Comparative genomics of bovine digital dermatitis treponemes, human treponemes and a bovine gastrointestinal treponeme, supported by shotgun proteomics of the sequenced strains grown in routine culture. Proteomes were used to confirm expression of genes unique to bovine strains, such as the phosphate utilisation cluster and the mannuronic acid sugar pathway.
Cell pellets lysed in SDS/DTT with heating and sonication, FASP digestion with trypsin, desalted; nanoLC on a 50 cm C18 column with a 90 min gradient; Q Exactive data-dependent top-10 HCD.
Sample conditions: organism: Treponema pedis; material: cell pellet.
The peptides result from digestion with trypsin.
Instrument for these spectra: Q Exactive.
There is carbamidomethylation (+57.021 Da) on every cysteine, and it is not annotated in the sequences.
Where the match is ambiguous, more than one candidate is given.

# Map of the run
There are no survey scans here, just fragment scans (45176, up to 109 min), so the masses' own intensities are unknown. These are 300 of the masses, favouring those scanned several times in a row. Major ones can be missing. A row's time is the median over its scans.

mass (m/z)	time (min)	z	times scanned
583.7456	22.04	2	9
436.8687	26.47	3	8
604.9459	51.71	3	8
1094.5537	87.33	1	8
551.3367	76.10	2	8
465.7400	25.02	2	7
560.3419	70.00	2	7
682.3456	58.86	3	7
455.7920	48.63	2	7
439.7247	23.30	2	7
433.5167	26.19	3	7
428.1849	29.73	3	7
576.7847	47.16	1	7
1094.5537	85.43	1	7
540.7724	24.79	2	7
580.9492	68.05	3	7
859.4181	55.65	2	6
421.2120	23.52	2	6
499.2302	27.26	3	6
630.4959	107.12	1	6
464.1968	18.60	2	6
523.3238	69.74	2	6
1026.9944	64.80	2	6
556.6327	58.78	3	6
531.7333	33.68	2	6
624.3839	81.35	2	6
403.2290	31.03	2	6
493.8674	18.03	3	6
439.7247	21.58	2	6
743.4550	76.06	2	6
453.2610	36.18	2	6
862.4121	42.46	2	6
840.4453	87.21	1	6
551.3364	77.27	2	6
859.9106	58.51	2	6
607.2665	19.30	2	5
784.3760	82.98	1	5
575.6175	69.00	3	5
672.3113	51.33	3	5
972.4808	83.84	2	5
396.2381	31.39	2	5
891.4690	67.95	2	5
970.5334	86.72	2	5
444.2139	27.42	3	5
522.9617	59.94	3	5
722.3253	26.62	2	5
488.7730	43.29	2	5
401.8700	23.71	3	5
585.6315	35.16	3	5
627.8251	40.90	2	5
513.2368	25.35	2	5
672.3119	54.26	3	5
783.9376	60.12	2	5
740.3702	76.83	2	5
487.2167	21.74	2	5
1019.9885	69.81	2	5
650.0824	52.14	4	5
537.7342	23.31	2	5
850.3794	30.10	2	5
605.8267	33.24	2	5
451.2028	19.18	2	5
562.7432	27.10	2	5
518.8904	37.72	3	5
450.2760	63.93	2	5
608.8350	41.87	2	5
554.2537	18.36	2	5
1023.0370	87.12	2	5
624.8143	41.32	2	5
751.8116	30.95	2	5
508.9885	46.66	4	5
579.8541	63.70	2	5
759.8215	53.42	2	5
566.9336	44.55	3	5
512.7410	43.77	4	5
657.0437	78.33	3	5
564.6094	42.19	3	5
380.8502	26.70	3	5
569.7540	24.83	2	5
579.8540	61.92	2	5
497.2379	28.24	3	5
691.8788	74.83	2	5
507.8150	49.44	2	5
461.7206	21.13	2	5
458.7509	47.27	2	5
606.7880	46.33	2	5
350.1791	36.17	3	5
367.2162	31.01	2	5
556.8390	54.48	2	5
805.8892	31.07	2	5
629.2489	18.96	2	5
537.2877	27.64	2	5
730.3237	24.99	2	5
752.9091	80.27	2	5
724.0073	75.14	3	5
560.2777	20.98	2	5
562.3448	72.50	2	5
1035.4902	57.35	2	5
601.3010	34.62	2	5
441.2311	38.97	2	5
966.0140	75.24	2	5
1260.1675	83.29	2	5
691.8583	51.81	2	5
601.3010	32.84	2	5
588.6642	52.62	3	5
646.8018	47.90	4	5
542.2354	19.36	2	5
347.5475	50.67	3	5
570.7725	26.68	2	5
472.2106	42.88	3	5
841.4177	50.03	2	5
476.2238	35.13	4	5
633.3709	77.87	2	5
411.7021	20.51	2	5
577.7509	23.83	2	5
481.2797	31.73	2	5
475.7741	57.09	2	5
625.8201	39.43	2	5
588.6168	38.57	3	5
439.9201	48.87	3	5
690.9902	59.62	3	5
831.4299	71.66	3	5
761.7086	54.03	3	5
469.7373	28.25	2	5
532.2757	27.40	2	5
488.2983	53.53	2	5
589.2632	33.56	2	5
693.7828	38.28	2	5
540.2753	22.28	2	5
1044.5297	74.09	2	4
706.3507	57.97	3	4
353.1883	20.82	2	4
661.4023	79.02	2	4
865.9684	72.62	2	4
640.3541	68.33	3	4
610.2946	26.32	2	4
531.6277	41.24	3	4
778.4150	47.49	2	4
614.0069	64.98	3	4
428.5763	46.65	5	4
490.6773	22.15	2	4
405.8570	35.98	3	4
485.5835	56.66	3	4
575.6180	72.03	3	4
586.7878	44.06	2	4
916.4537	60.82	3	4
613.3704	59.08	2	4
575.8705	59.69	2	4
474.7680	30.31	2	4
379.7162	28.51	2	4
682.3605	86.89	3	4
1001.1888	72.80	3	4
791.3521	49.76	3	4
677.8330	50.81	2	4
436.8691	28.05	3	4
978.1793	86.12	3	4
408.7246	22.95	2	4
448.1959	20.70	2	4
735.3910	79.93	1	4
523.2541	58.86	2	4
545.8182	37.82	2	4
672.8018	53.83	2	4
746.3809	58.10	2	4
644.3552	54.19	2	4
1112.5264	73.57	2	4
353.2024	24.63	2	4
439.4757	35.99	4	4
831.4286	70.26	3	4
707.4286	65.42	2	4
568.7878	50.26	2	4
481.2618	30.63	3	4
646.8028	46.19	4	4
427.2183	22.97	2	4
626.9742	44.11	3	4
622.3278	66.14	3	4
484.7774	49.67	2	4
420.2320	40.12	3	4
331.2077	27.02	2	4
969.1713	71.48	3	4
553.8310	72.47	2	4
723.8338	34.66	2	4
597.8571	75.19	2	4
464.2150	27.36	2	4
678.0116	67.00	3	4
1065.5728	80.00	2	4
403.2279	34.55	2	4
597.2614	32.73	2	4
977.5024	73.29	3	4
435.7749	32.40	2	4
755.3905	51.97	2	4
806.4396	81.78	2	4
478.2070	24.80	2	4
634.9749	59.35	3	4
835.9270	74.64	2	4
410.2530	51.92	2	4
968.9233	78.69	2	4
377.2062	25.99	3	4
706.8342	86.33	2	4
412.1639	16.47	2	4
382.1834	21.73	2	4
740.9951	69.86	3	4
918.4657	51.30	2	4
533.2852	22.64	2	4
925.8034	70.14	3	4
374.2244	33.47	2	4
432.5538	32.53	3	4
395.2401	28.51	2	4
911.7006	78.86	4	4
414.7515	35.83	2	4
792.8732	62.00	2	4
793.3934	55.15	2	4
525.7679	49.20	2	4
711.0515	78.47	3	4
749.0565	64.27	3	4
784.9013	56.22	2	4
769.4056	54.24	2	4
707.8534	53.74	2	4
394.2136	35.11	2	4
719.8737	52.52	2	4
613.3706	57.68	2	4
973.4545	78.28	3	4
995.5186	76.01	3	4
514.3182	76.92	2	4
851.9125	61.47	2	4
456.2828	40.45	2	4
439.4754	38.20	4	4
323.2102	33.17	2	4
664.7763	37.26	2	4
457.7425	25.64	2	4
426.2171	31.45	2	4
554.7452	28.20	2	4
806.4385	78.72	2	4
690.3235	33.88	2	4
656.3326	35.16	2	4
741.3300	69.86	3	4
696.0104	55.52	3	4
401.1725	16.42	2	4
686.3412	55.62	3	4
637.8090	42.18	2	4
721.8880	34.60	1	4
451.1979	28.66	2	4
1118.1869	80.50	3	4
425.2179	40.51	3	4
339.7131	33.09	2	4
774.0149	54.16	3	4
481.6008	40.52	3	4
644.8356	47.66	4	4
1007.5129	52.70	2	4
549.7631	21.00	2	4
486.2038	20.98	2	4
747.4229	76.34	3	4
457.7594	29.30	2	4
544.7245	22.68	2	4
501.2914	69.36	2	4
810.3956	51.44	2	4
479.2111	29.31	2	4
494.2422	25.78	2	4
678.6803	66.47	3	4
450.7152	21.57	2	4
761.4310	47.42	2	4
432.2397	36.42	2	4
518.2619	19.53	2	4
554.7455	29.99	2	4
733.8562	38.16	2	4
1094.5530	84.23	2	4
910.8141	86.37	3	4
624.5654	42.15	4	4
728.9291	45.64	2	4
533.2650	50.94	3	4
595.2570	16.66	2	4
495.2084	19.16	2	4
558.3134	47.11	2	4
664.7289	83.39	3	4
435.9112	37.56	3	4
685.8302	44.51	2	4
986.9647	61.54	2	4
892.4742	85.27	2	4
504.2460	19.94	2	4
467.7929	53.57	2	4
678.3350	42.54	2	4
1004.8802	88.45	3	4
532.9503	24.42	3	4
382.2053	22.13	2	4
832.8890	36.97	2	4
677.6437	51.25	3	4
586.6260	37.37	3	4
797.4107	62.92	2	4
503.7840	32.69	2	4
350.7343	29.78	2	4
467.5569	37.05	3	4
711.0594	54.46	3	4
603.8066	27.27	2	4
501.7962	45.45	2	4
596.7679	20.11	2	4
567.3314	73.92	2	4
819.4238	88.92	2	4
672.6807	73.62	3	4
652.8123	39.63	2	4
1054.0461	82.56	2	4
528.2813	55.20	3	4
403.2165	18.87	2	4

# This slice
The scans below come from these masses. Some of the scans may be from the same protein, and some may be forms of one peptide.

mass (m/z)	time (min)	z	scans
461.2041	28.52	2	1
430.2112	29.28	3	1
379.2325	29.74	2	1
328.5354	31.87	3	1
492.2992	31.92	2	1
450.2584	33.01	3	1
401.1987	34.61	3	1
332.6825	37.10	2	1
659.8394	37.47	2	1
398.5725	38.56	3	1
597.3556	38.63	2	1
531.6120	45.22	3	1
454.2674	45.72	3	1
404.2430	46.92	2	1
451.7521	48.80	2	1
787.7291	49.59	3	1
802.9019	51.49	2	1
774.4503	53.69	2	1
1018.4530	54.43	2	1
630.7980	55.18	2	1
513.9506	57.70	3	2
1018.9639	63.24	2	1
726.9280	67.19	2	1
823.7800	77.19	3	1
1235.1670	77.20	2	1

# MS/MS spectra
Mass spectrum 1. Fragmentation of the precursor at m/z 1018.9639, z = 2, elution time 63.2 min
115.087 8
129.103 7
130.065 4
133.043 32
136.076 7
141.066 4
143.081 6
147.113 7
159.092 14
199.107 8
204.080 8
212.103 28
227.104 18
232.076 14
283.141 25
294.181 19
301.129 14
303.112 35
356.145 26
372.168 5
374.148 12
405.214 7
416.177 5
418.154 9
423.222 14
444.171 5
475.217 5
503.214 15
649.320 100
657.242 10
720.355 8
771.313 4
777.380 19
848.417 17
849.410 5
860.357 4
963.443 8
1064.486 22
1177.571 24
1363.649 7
Sequence: AACAWNWITDAGAPEEFK (confidence 99%)
Protein: Lysine--tRNA ligase (lysK, S6A0Z2, Treponema pedis)
Interpreted peaks: {"115.087": "a(2)", "129.103": "y(1)-H2O", "133.043": "immonium C(cam)", "143.081": "b(2)", "147.113": "y(1)", "159.092": "immonium W", "199.107": "int. PE-CO", "204.080": "int. AC-CO", "227.104": "int. PE", "232.076": "int. AC", "294.181": "y(2)", "301.129": "int. WN", "303.112": "b(3)", "356.145": "int. PEE", "372.168": "int. AWN", "374.148": "b(4)", "405.214": "y(3)-H2O", "418.154": "int. CAW", "423.222": "y(3)", "503.214": "int. PEEF", "649.320": "y(5)", "657.242": "b(6)-NH3", "720.355": "y(6)", "777.380": "y(7)", "848.417": "y(8)", "860.357": "b(7)", "963.443": "y(9)", "1064.486": "y(10)", "1177.571": "y(11)", "1363.649": "y(12)"}

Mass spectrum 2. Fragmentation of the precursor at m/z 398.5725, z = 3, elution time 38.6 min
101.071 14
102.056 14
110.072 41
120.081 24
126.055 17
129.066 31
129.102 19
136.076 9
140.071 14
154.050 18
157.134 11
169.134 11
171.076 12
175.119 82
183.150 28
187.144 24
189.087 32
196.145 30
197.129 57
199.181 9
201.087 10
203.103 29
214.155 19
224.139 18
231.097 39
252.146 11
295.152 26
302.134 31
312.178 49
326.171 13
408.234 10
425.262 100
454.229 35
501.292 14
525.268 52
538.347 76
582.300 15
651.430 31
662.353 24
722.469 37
Sequence: QITEALILHR (confidence 99%)
Protein: Peptide ABC transporter ATPase (TPE_2089, S6A1C2, Treponema pedis)
Interpreted peaks: {"101.071": "a(1)", "102.056": "immonium E", "110.072": "immonium H", "175.119": "y(1)", "201.087": "int. EA", "203.103": "int. TE-CO", "214.155": "a(2)", "224.139": "b(2)-H2O", "231.097": "int. TE", "295.152": "y(2)-NH3", "302.134": "int. TEA", "312.178": "y(2)", "326.171": "b(3)-NH3", "408.234": "y(3)-NH3", "425.262": "y(3)", "454.229": "b(4)-H2O", "501.292": "b(9)-H2O 2+", "525.268": "b(5)-H2O", "538.347": "y(4)", "651.430": "y(5)", "722.469": "y(6)"}

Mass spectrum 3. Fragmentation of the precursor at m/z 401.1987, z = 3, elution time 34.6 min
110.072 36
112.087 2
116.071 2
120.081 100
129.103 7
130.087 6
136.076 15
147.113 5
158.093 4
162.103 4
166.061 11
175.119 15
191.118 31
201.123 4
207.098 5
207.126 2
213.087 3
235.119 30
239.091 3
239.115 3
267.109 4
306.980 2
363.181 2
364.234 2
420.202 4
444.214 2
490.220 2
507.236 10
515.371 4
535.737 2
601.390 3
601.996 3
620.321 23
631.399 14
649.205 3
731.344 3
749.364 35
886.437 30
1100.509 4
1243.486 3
Sequence: AFPHELSGGMR (confidence 99%)
Protein: Peptide ABC transporter ATPase (TPE_2089, S6A1C2, Treponema pedis)
Interpreted peaks: {"110.072": "immonium H", "112.087": "immonium R-NH3", "120.081": "immonium F", "158.093": "y(1)-NH3", "175.119": "y(1)", "191.118": "a(2)", "201.123": "int. LS", "207.126": "int. PH-CO", "235.119": "int. PH", "239.115": "int. HE-CO", "267.109": "int. HE", "363.181": "y(3)", "420.202": "y(4)", "507.236": "y(5)", "620.321": "y(6)", "731.344": "y(7)-H2O", "749.364": "y(7)"}

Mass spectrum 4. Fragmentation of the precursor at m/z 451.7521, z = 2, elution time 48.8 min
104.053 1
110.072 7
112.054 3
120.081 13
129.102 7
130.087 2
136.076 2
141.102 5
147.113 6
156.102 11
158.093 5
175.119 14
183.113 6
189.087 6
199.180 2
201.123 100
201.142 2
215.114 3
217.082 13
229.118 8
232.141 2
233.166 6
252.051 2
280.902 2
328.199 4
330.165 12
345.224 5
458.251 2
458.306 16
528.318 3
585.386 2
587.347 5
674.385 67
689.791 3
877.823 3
Sequence: DISELIGR (confidence 99%)
Protein: DNA processing protein DprA (TPE_2115, S6A8X5, Treponema pedis)
Interpreted peaks: {"158.093": "y(1)-NH3", "175.119": "y(1)", "189.087": "int. SE-CO", "201.123": "a(2)", "215.114": "y(2)-NH3", "217.082": "int. SE", "229.118": "b(2)", "232.141": "y(2)", "328.199": "y(3)-NH3", "330.165": "int. ISE", "345.224": "y(3)", "458.306": "y(4)", "587.347": "y(5)", "674.385": "y(6)"}

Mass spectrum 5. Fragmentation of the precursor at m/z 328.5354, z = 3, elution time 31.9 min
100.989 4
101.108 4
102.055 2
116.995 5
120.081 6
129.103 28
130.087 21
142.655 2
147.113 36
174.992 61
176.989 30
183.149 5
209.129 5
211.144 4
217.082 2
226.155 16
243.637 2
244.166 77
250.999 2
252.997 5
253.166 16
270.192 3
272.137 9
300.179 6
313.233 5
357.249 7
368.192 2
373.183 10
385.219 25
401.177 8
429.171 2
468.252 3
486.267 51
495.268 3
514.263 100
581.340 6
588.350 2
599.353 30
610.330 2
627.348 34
Sequence: IRDELLPK (confidence 99%)
Protein: Lysine--tRNA ligase (lysK, S6A0Z2, Treponema pedis)
Interpreted peaks: {"101.108": "immonium K", "102.055": "immonium E", "129.103": "y(1)-H2O", "130.087": "y(1)-NH3", "147.113": "y(1)", "183.149": "int. LP-CO", "211.144": "int. LP", "226.155": "y(2)-H2O", "244.166": "y(2)", "253.166": "b(2)-NH3", "270.192": "b(2)", "272.137": "int. RD", "357.249": "y(3)", "368.192": "b(3)-NH3", "385.219": "b(3)", "401.177": "int. RDE", "486.267": "a(4)", "514.263": "b(4)", "599.353": "a(5)", "627.348": "b(5)"}

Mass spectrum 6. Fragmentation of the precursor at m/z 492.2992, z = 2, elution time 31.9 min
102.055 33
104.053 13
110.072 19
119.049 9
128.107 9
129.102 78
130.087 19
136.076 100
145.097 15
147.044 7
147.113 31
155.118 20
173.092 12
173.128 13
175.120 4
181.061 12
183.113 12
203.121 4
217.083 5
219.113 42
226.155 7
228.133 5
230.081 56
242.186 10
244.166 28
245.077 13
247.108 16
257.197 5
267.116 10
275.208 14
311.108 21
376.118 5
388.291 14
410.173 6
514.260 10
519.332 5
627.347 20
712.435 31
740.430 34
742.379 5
The same neutral mass as scan 5, in a different charge state and at about the same time. The peaks in common include scan 5's b(4), b(5), y(1) and y(2).
Sequence: IRDELLPK (confidence 98%)
Protein: Lysine--tRNA ligase (lysK, S6A0Z2, Treponema pedis)
Interpreted peaks: {"102.055": "immonium E", "129.102": "y(1)-H2O", "130.087": "y(1)-NH3", "147.113": "y(1)", "226.155": "y(2)-H2O", "244.166": "y(2)", "514.260": "b(4)", "627.347": "b(5)", "712.435": "a(6)", "740.430": "b(6)"}

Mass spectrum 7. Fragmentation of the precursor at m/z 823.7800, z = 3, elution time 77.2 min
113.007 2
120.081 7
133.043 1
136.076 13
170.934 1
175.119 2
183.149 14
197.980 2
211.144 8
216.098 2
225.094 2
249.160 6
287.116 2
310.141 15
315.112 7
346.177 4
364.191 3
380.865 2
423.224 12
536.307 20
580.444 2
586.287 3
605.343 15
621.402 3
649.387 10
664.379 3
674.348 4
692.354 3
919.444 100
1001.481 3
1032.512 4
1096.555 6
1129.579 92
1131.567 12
Sequence: LYSLGGTPPDLLLPLPGCPFVSR (confidence 90%)
Protein: Peptide ABC transporter ATPase (TPE_2089, S6A1C2, Treponema pedis)
Interpreted peaks: {"120.081": "immonium F", "133.043": "immonium C(cam)", "136.076": "immonium Y", "175.119": "y(1)", "183.149": "int. LP-CO", "211.144": "int. LP", "216.098": "int. GGT", "249.160": "a(2)", "310.141": "int. PPD", "315.112": "int. PGC", "346.177": "b(3)-H2O", "364.191": "b(3)", "423.224": "int. PPDL", "536.307": "int. PPDLL", "605.343": "y(5)", "649.387": "int. PPDLLL", "674.348": "b(7)-H2O", "692.354": "b(7)", "919.444": "y(8)", "1001.481": "b(10)", "1032.512": "y(9)", "1096.555": "b(11)-H2O", "1129.579": "y(10)"}

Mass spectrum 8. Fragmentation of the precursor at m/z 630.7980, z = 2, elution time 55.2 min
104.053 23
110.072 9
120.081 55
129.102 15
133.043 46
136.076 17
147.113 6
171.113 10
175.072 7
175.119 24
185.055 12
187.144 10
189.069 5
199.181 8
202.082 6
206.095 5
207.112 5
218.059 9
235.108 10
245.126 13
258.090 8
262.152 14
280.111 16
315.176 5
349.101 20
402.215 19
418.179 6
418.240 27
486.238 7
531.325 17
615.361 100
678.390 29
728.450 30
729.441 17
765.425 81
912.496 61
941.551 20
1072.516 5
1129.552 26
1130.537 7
Sequence: MGCFSFLGVSR (confidence 99%)
Protein: Dihydropteroate synthase (folP, S6A8N7, Treponema pedis)
Interpreted peaks: {"104.053": "immonium M", "120.081": "immonium F", "133.043": "immonium C(cam)", "171.113": "int. LG", "175.119": "y(1)", "189.069": "b(2)", "207.112": "int. FS-CO", "218.059": "int. GC", "235.108": "int. FS", "245.126": "y(2)-NH3", "262.152": "y(2)", "349.101": "b(3)", "418.240": "y(4)", "531.325": "y(5)", "678.390": "y(6)", "765.425": "y(7)", "912.496": "y(8)", "1072.516": "y(9)", "1129.552": "y(10)"}

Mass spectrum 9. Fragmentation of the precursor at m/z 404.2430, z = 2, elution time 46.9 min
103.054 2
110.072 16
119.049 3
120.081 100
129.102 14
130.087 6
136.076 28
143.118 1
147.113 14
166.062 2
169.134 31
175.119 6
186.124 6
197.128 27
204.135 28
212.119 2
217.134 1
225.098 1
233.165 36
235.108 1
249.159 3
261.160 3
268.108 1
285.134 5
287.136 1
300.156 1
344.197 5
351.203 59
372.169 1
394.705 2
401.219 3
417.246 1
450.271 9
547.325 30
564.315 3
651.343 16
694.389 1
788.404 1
Sequence: IFPVFGK (confidence 99%)
Protein: Dihydropteroate synthase (folP, S6A8N7, Treponema pedis)
Interpreted peaks: {"120.081": "immonium F", "129.102": "y(1)-H2O", "130.087": "y(1)-NH3", "147.113": "y(1)", "169.134": "int. PV-CO", "186.124": "y(2)-H2O", "197.128": "int. PV", "204.135": "y(2)", "233.165": "a(2)", "261.160": "b(2)", "344.197": "int. FPV", "351.203": "y(3)", "401.219": "int. PVFG", "450.271": "y(4)", "547.325": "y(5)", "694.389": "y(6)"}
Probable co-eluting peptide: YIFHSFIER, 3+, precursor 404.55. Ions: y(1) 175.119, y(3) 417.246, y(4) 564.315, y(5) 651.343, y(6) 788.404

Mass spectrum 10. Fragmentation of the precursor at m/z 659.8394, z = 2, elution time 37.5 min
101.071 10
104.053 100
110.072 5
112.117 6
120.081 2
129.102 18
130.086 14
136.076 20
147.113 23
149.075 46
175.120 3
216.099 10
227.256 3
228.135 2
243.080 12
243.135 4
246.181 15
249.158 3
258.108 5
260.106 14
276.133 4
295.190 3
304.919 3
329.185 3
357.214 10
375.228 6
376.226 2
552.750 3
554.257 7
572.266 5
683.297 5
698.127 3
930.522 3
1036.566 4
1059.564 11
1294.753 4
Sequence: MQENTNLLEVK (confidence 90%)
Protein: Peptide ABC transporter ATPase (TPE_2089, S6A1C2, Treponema pedis)
Interpreted peaks: {"101.071": "immonium Q", "104.053": "immonium M", "129.102": "y(1)-H2O", "130.086": "y(1)-NH3", "147.113": "y(1)", "216.099": "int. NT", "228.135": "int. NL", "243.080": "b(2)-NH3", "243.135": "int. LE", "246.181": "y(2)", "258.108": "int. QE", "260.106": "b(2)", "357.214": "y(3)-H2O", "375.228": "y(3)", "930.522": "y(8)", "1059.564": "y(9)"}

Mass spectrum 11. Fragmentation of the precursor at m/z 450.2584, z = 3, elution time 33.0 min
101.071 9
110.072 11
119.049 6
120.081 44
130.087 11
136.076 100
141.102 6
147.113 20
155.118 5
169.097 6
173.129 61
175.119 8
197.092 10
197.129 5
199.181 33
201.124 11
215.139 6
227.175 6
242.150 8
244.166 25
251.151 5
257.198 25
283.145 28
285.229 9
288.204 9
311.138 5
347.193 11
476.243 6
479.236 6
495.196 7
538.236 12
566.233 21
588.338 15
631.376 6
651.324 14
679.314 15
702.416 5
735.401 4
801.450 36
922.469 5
Sequence: ILTVAENNHIPK (confidence 90%)
Protein: Dihydropteroate synthase (folP, S6A8N7, Treponema pedis)
Interpreted peaks: {"110.072": "immonium H", "130.087": "y(1)-NH3", "147.113": "y(1)", "199.181": "a(2)", "227.175": "b(2)", "244.166": "y(2)", "922.469": "y(8)"}

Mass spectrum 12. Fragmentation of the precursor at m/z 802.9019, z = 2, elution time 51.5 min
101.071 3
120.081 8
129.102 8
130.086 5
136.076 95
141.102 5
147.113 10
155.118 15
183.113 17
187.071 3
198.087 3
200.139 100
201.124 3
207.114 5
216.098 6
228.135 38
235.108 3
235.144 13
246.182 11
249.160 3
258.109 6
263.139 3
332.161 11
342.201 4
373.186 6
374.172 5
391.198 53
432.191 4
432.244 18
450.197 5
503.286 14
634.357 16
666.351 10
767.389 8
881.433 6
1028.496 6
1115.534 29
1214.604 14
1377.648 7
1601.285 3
Sequence: NLYVSFNTYAGEVK (confidence 99%)
Protein: Peptide ABC transporter ATPase (TPE_2089, S6A1C2, Treponema pedis)
Interpreted peaks: {"120.081": "immonium F", "129.102": "y(1)-H2O", "130.086": "y(1)-NH3", "136.076": "immonium Y", "147.113": "y(1)", "187.071": "int. GE", "198.087": "int. NT-H2O", "200.139": "a(2)", "207.114": "int. SF-CO", "216.098": "int. NT", "228.135": "b(2)", "235.108": "int. SF", "235.144": "int. YV-CO", "246.182": "y(2)", "258.109": "int. AGE", "263.139": "int. YV", "373.186": "b(3)-H2O", "374.172": "b(3)-NH3", "391.198": "b(3)", "432.244": "y(4)", "450.197": "int. SFNT", "503.286": "y(5)", "666.351": "y(6)", "767.389": "y(7)", "881.433": "y(8)", "1028.496": "y(9)", "1115.534": "y(10)", "1214.604": "y(11)", "1377.648": "y(12)"}

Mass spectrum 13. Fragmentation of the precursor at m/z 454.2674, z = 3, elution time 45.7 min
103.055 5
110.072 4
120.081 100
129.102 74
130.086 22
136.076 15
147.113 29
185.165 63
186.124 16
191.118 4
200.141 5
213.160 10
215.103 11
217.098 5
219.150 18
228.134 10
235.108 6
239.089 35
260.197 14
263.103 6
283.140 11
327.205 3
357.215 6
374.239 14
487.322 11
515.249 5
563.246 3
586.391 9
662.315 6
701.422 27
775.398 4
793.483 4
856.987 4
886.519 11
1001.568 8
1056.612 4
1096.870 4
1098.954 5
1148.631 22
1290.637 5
Sequence: IVFDGKDVINLK (confidence 99%)
Protein: Peptide ABC transporter ATPase (TPE_2089, S6A1C2, Treponema pedis)
Interpreted peaks: {"120.081": "immonium F", "129.102": "y(1)-H2O", "130.086": "y(1)-NH3", "147.113": "y(1)", "185.165": "a(2)", "186.124": "int. GK", "200.141": "int. IN-CO", "213.160": "b(2)", "215.103": "int. DV", "228.134": "int. IN", "235.108": "int. FD-CO", "260.197": "y(2)", "263.103": "int. FD", "327.205": "int. VIN", "357.215": "y(3)-NH3", "374.239": "y(3)", "487.322": "y(4)", "586.391": "y(5)", "701.422": "y(6)", "775.398": "b(7)", "1001.568": "y(9)", "1148.631": "y(10)"}

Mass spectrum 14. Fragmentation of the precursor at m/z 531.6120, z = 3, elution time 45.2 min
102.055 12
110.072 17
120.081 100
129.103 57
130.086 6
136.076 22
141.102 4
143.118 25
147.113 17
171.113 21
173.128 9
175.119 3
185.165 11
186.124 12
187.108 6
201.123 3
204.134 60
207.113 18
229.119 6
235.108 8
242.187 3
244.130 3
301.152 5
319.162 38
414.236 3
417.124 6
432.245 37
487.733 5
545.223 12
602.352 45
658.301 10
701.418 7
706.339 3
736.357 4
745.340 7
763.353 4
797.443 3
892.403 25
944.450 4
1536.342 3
Sequence: FSLKDDGEVAVLDGK (confidence 99%)
Protein: Lysine--tRNA ligase (lysK, S6A0Z2, Treponema pedis)
Interpreted peaks: {"102.055": "immonium E", "120.081": "immonium F", "129.103": "y(1)-H2O", "130.086": "y(1)-NH3", "143.118": "int. VA-CO", "147.113": "y(1)", "171.113": "int. VA", "173.128": "int. SL-CO", "186.124": "y(2)-H2O", "187.108": "y(2)-NH3", "201.123": "int. SL", "204.134": "y(2)", "207.113": "a(2)", "229.119": "int. EV", "235.108": "b(2)", "242.187": "int. LK", "244.130": "int. KD", "301.152": "y(3)-H2O", "319.162": "y(3)", "414.236": "y(4)-H2O", "417.124": "int. DDGE", "432.245": "y(4)", "487.733": "b(9)-NH3 2+", "602.352": "y(6)", "701.418": "y(7)", "706.339": "b(6)", "763.353": "b(7)", "892.403": "b(8)"}

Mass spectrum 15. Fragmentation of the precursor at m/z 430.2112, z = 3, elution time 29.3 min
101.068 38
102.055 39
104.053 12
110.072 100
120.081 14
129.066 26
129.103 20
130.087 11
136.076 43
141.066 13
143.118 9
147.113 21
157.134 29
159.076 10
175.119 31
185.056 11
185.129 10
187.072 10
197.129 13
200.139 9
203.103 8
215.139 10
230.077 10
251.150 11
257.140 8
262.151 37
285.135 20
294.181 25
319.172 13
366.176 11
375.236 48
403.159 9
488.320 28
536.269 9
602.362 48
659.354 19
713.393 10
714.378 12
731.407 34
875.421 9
Sequence: LADNSEDIHFK (confidence 90%)
Protein: Dihydropteroate synthase (folP, S6A8N7, Treponema pedis)
Interpreted peaks: {"102.055": "immonium E", "110.072": "immonium H", "120.081": "immonium F", "129.103": "y(1)-H2O", "130.087": "y(1)-NH3", "147.113": "y(1)", "157.134": "a(2)", "185.129": "b(2)", "294.181": "y(2)", "366.176": "int. DIH", "659.354": "y(5)", "875.421": "y(7)"}

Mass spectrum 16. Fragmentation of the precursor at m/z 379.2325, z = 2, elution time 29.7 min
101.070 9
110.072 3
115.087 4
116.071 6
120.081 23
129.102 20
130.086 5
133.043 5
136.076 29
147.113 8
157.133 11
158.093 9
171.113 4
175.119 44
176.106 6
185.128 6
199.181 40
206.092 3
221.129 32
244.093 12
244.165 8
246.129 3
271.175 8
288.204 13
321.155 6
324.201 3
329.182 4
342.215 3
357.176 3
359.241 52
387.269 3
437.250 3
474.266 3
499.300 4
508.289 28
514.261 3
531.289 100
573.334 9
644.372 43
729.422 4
Sequence: IIGDAIR (confidence 95%)
Protein: Dihydropteroate synthase (folP, S6A8N7, Treponema pedis)
Interpreted peaks: {"157.133": "int. AI-CO", "158.093": "y(1)-NH3", "171.113": "int. IG", "175.119": "y(1)", "185.128": "int. AI", "199.181": "a(2)", "244.093": "int. GDA", "271.175": "y(2)-NH3", "288.204": "y(2)", "342.215": "y(3)-NH3", "357.176": "int. IGDA", "359.241": "y(3)", "474.266": "y(4)", "514.261": "y(5)-NH3", "531.289": "y(5)", "644.372": "y(6)"}

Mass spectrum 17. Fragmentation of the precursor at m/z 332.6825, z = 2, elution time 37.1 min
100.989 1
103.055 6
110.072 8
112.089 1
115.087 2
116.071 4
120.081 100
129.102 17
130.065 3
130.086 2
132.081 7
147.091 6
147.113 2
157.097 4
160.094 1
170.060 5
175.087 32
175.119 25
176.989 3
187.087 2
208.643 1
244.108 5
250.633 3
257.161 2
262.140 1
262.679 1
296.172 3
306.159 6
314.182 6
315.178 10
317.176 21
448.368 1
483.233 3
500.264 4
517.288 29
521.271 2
Sequence: no peptide assigned

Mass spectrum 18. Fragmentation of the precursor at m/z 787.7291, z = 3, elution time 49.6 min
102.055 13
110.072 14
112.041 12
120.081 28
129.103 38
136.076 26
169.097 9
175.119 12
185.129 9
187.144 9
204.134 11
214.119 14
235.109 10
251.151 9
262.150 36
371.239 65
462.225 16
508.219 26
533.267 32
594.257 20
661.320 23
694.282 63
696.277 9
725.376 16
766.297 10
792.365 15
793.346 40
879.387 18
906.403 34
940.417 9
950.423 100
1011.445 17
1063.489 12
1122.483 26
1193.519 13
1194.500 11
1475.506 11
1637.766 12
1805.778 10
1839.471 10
Sequence: NVNFHLKPGETLAFVGESGCGK (confidence 90%)
Protein: Peptide ABC transporter ATPase (TPE_2089, S6A1C2, Treponema pedis)
Interpreted peaks: {"102.055": "immonium E", "110.072": "immonium H", "120.081": "immonium F", "129.103": "y(1)-H2O", "204.134": "y(2)", "214.119": "b(2)", "508.219": "y(5)", "694.282": "y(7)", "725.376": "b(6)", "793.346": "y(8)", "940.417": "y(9)", "1011.445": "y(10)"}

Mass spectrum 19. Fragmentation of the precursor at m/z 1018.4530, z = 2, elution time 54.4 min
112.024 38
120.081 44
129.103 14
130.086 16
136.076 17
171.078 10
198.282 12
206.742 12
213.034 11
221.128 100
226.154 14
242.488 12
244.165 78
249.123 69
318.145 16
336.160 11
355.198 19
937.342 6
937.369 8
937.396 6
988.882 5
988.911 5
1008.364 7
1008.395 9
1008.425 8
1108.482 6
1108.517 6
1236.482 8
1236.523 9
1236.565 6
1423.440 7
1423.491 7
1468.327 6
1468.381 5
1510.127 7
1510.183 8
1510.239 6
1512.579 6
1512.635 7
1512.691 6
Sequence: TFSTSLYEVASECGMEPK (confidence 90%)
Protein: Lysine--tRNA ligase (lysK, S6A0Z2, Treponema pedis)
Interpreted peaks: {"120.081": "immonium F", "129.103": "y(1)-H2O", "130.086": "y(1)-NH3", "136.076": "immonium Y", "221.128": "a(2)", "226.154": "y(2)-H2O", "244.165": "y(2)", "249.123": "b(2)", "318.145": "b(3)-H2O", "336.160": "b(3)", "355.198": "y(3)-H2O", "937.369": "y(8)", "1008.425": "y(9)", "1236.523": "y(11)", "1512.691": "y(13)"}

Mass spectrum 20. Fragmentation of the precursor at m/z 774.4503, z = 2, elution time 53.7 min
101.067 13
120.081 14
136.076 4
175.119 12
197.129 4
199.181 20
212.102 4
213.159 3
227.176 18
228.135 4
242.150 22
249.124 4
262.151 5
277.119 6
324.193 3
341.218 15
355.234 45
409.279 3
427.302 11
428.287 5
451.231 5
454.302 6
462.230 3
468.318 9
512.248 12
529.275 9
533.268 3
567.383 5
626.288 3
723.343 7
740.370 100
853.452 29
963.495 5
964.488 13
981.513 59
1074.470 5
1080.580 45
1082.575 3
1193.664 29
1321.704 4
Sequence: LLQLVQIPNPQER (confidence 99%)
Protein: Peptide ABC transporter ATPase (TPE_2089, S6A1C2, Treponema pedis)
Interpreted peaks: {"175.119": "y(1)", "199.181": "a(2)", "212.102": "int. PN", "213.159": "int. LV", "227.176": "b(2)", "228.135": "int. VQ", "242.150": "int. LQ", "341.218": "int. QLV", "355.234": "b(3)", "454.302": "int. LQLV", "468.318": "b(4)", "512.248": "y(4)-NH3", "529.275": "y(4)", "567.383": "b(5)", "626.288": "y(5)-NH3", "723.343": "y(6)-NH3", "740.370": "y(6)", "853.452": "y(7)", "963.495": "y(8)-H2O", "964.488": "y(8)-NH3", "981.513": "y(8)", "1080.580": "y(9)", "1193.664": "y(10)"}

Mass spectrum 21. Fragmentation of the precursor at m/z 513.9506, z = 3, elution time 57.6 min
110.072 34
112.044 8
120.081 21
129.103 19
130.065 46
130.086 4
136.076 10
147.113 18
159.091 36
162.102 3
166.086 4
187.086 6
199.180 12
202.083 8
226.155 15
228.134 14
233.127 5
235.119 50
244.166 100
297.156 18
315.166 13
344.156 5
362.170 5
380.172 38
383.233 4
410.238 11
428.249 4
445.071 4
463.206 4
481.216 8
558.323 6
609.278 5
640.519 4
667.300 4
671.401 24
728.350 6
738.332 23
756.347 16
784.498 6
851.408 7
Sequence: HPYTWALLNSIPK (confidence 99%)
Protein: Peptide ABC transporter ATPase (TPE_2089, S6A1C2, Treponema pedis)
Interpreted peaks: {"110.072": "immonium H", "129.103": "y(1)-H2O", "130.086": "y(1)-NH3", "136.076": "immonium Y", "147.113": "y(1)", "159.091": "immonium W", "202.083": "int. NS", "226.155": "y(2)-H2O", "228.134": "int. LN", "235.119": "b(2)", "244.166": "y(2)", "297.156": "int. LNS-H2O", "315.166": "int. LNS", "362.170": "int. PYT", "380.172": "b(3)-H2O", "428.249": "int. LLNS", "481.216": "b(4)-H2O", "558.323": "y(5)", "667.300": "b(5)-H2O", "728.350": "a(6)", "738.332": "b(6)-H2O", "756.347": "b(6)", "784.498": "y(7)"}

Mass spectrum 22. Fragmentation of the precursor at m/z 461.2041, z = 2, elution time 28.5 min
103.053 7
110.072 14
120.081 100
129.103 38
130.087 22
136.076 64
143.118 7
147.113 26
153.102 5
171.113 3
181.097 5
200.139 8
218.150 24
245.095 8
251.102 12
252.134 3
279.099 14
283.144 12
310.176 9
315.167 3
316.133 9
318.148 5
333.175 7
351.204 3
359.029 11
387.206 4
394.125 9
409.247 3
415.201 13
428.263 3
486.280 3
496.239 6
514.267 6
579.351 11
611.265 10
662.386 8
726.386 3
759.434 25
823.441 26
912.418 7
Sequence: FYDYDAK (confidence 99%)
Protein: D-alanine--D-alanine ligase (ddl, A0AA87NQE6, Treponema medium)
Interpreted peaks: {"120.081": "immonium F", "129.103": "y(1)-H2O", "130.087": "y(1)-NH3", "136.076": "immonium Y", "147.113": "y(1)", "200.139": "y(2)-H2O", "218.150": "y(2)", "251.102": "int. YD-CO", "279.099": "int. YD", "283.144": "a(2)", "315.167": "y(3)-H2O", "333.175": "y(3)", "394.125": "int. DYD", "496.239": "y(4)", "611.265": "y(5)"}
Probable co-eluting peptide: VPM[+15.9949]AVVYK, 2+, precursor 461.76. Ions: y(2) 310.176, y(3) 409.247, b(4) 415.201, b(5) 514.267, y(5) 579.351, y(6) 726.386, y(7) 823.441

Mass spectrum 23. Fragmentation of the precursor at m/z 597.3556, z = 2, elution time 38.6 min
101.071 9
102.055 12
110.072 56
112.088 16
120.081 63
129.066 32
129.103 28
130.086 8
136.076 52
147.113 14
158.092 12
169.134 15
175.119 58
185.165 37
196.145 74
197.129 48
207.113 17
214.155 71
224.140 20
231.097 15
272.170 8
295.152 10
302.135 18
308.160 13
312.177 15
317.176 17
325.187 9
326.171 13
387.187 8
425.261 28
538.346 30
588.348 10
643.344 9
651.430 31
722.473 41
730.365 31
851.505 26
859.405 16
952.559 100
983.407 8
Same neutral mass as scan 2, at another charge and at about the same time. Recurring here: that scan's y(1), y(2), y(3), y(4), y(5) and y(6).
Sequence: QITEALILHR (confidence 99%)
Protein: Peptide ABC transporter ATPase (TPE_2089, S6A1C2, Treponema pedis)
Interpreted peaks: {"101.071": "a(1)", "102.055": "immonium E", "110.072": "immonium H", "112.088": "immonium R-NH3", "158.092": "y(1)-NH3", "175.119": "y(1)", "214.155": "a(2)", "224.140": "b(2)-H2O", "231.097": "int. TE", "295.152": "y(2)-NH3", "302.135": "int. TEA", "312.177": "y(2)", "325.187": "b(3)-H2O", "326.171": "b(3)-NH3", "425.261": "y(3)", "538.346": "y(4)", "588.348": "precursor-H2O 2+", "651.430": "y(5)", "722.473": "y(6)", "851.505": "y(7)", "952.559": "y(8)"}

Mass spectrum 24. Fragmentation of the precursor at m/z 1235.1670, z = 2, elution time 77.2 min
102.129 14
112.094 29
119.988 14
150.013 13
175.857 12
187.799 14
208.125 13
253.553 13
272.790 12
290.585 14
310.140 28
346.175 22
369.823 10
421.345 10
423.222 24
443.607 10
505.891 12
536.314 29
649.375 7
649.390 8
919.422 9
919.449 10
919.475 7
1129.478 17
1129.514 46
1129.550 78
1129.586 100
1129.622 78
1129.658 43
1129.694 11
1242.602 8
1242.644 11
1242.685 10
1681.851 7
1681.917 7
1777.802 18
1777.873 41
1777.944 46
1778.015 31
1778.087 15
Sequence: LYSLGGTPPDLLLPLPGCPFVSR (confidence 60%)
Protein: Peptide ABC transporter ATPase (TPE_2089, S6A1C2, Treponema pedis), if the peptide is right
Interpreted peaks: {"310.140": "int. PPD", "346.175": "b(3)-H2O", "423.222": "int. PPDL", "649.390": "int. PPDLLL", "919.449": "y(8)", "1129.586": "y(10)", "1242.685": "y(11)", "1777.944": "y(16)"}

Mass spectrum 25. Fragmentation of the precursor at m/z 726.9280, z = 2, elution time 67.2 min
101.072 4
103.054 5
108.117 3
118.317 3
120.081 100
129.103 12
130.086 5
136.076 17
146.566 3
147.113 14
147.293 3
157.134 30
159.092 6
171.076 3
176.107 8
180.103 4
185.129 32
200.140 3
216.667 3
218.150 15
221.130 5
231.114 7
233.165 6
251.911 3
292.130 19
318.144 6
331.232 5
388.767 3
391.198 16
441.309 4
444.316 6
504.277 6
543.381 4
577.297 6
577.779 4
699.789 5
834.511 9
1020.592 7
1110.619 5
Sequence: ALFTSVYQVLIAK (confidence 99%)
Protein: Lysine--tRNA ligase (lysK, S6A0Z2, Treponema pedis)
Interpreted peaks: {"101.072": "immonium Q", "120.081": "immonium F", "129.103": "y(1)-H2O", "130.086": "y(1)-NH3", "136.076": "immonium Y", "147.113": "y(1)", "157.134": "a(2)", "185.129": "b(2)", "200.140": "y(2)-H2O", "218.150": "y(2)", "292.130": "int. YQ", "331.232": "y(3)", "391.198": "int. VYQ", "444.316": "y(4)", "504.277": "int. YQVL", "543.381": "y(5)", "834.511": "y(7)", "1020.592": "y(9)"}

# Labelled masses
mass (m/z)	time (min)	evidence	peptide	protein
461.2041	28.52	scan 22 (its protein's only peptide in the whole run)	FYDYDAK	ddl (rests on one peptide)
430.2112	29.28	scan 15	LADNSEDIHFK	folP
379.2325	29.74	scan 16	IIGDAIR	folP
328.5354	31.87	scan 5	IRDELLPK	lysK
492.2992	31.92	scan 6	IRDELLPK	lysK
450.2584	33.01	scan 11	ILTVAENNHIPK	folP
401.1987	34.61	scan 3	AFPHELSGGMR	Peptide ABC transporter ATPase (S6A1C2)
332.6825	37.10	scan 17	unlabelled	-
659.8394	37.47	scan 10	MQENTNLLEVK	Peptide ABC transporter ATPase (S6A1C2)
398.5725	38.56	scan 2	QITEALILHR	Peptide ABC transporter ATPase (S6A1C2)
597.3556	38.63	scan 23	QITEALILHR	Peptide ABC transporter ATPase (S6A1C2)
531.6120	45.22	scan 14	FSLKDDGEVAVLDGK	lysK
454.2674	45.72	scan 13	IVFDGKDVINLK	Peptide ABC transporter ATPase (S6A1C2)
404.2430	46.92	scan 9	IFPVFGK	folP
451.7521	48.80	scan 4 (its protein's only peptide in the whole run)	DISELIGR	DNA processing protein DprA (S6A8X5) (rests on one peptide)
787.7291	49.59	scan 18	NVNFHLKPGETLAFVGESGCGK	Peptide ABC transporter ATPase (S6A1C2)
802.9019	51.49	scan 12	NLYVSFNTYAGEVK	Peptide ABC transporter ATPase (S6A1C2)
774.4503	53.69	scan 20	LLQLVQIPNPQER	Peptide ABC transporter ATPase (S6A1C2)
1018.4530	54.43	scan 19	TFSTSLYEVASECGMEPK	lysK
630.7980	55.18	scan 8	MGCFSFLGVSR	folP
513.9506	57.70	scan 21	HPYTWALLNSIPK	Peptide ABC transporter ATPase (S6A1C2)
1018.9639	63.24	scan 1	AACAWNWITDAGAPEEFK	lysK
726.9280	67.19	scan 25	ALFTSVYQVLIAK	lysK
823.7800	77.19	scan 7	LYSLGGTPPDLLLPLPGCPFVSR	Peptide ABC transporter ATPase (S6A1C2)
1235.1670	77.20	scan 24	LYSLGGTPPDLLLPLPGCPFVSR (uncertain)	Peptide ABC transporter ATPase (S6A1C2), if the peptide is right

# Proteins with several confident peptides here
- Scans 1, 5, 6, 14, 19 and 25: 5 peptides of Lysine--tRNA ligase (lysK, S6A0Z2, Treponema pedis). These scans cover residues 418-450, 458-465 and 473-503 of its 528 residues.
- Scans 2, 3, 7, 10, 12, 13, 18, 20, 21 and 23: 9 peptides of Peptide ABC transporter ATPase (TPE_2089, S6A1C2, Treponema pedis). These scans cover residues 1-25, 29-50, 74-85, 117-126, 140-152, 155-165, 253-265 and 273-295 of its 343 residues. Scan 24 may belong here too.
- Scans 8, 9, 11, 15 and 16: 5 peptides of Dihydropteroate synthase (folP, S6A8N7, Treponema pedis). These scans cover residues 159-165, 193-204, 235-245 and 303-320 of its 325 residues.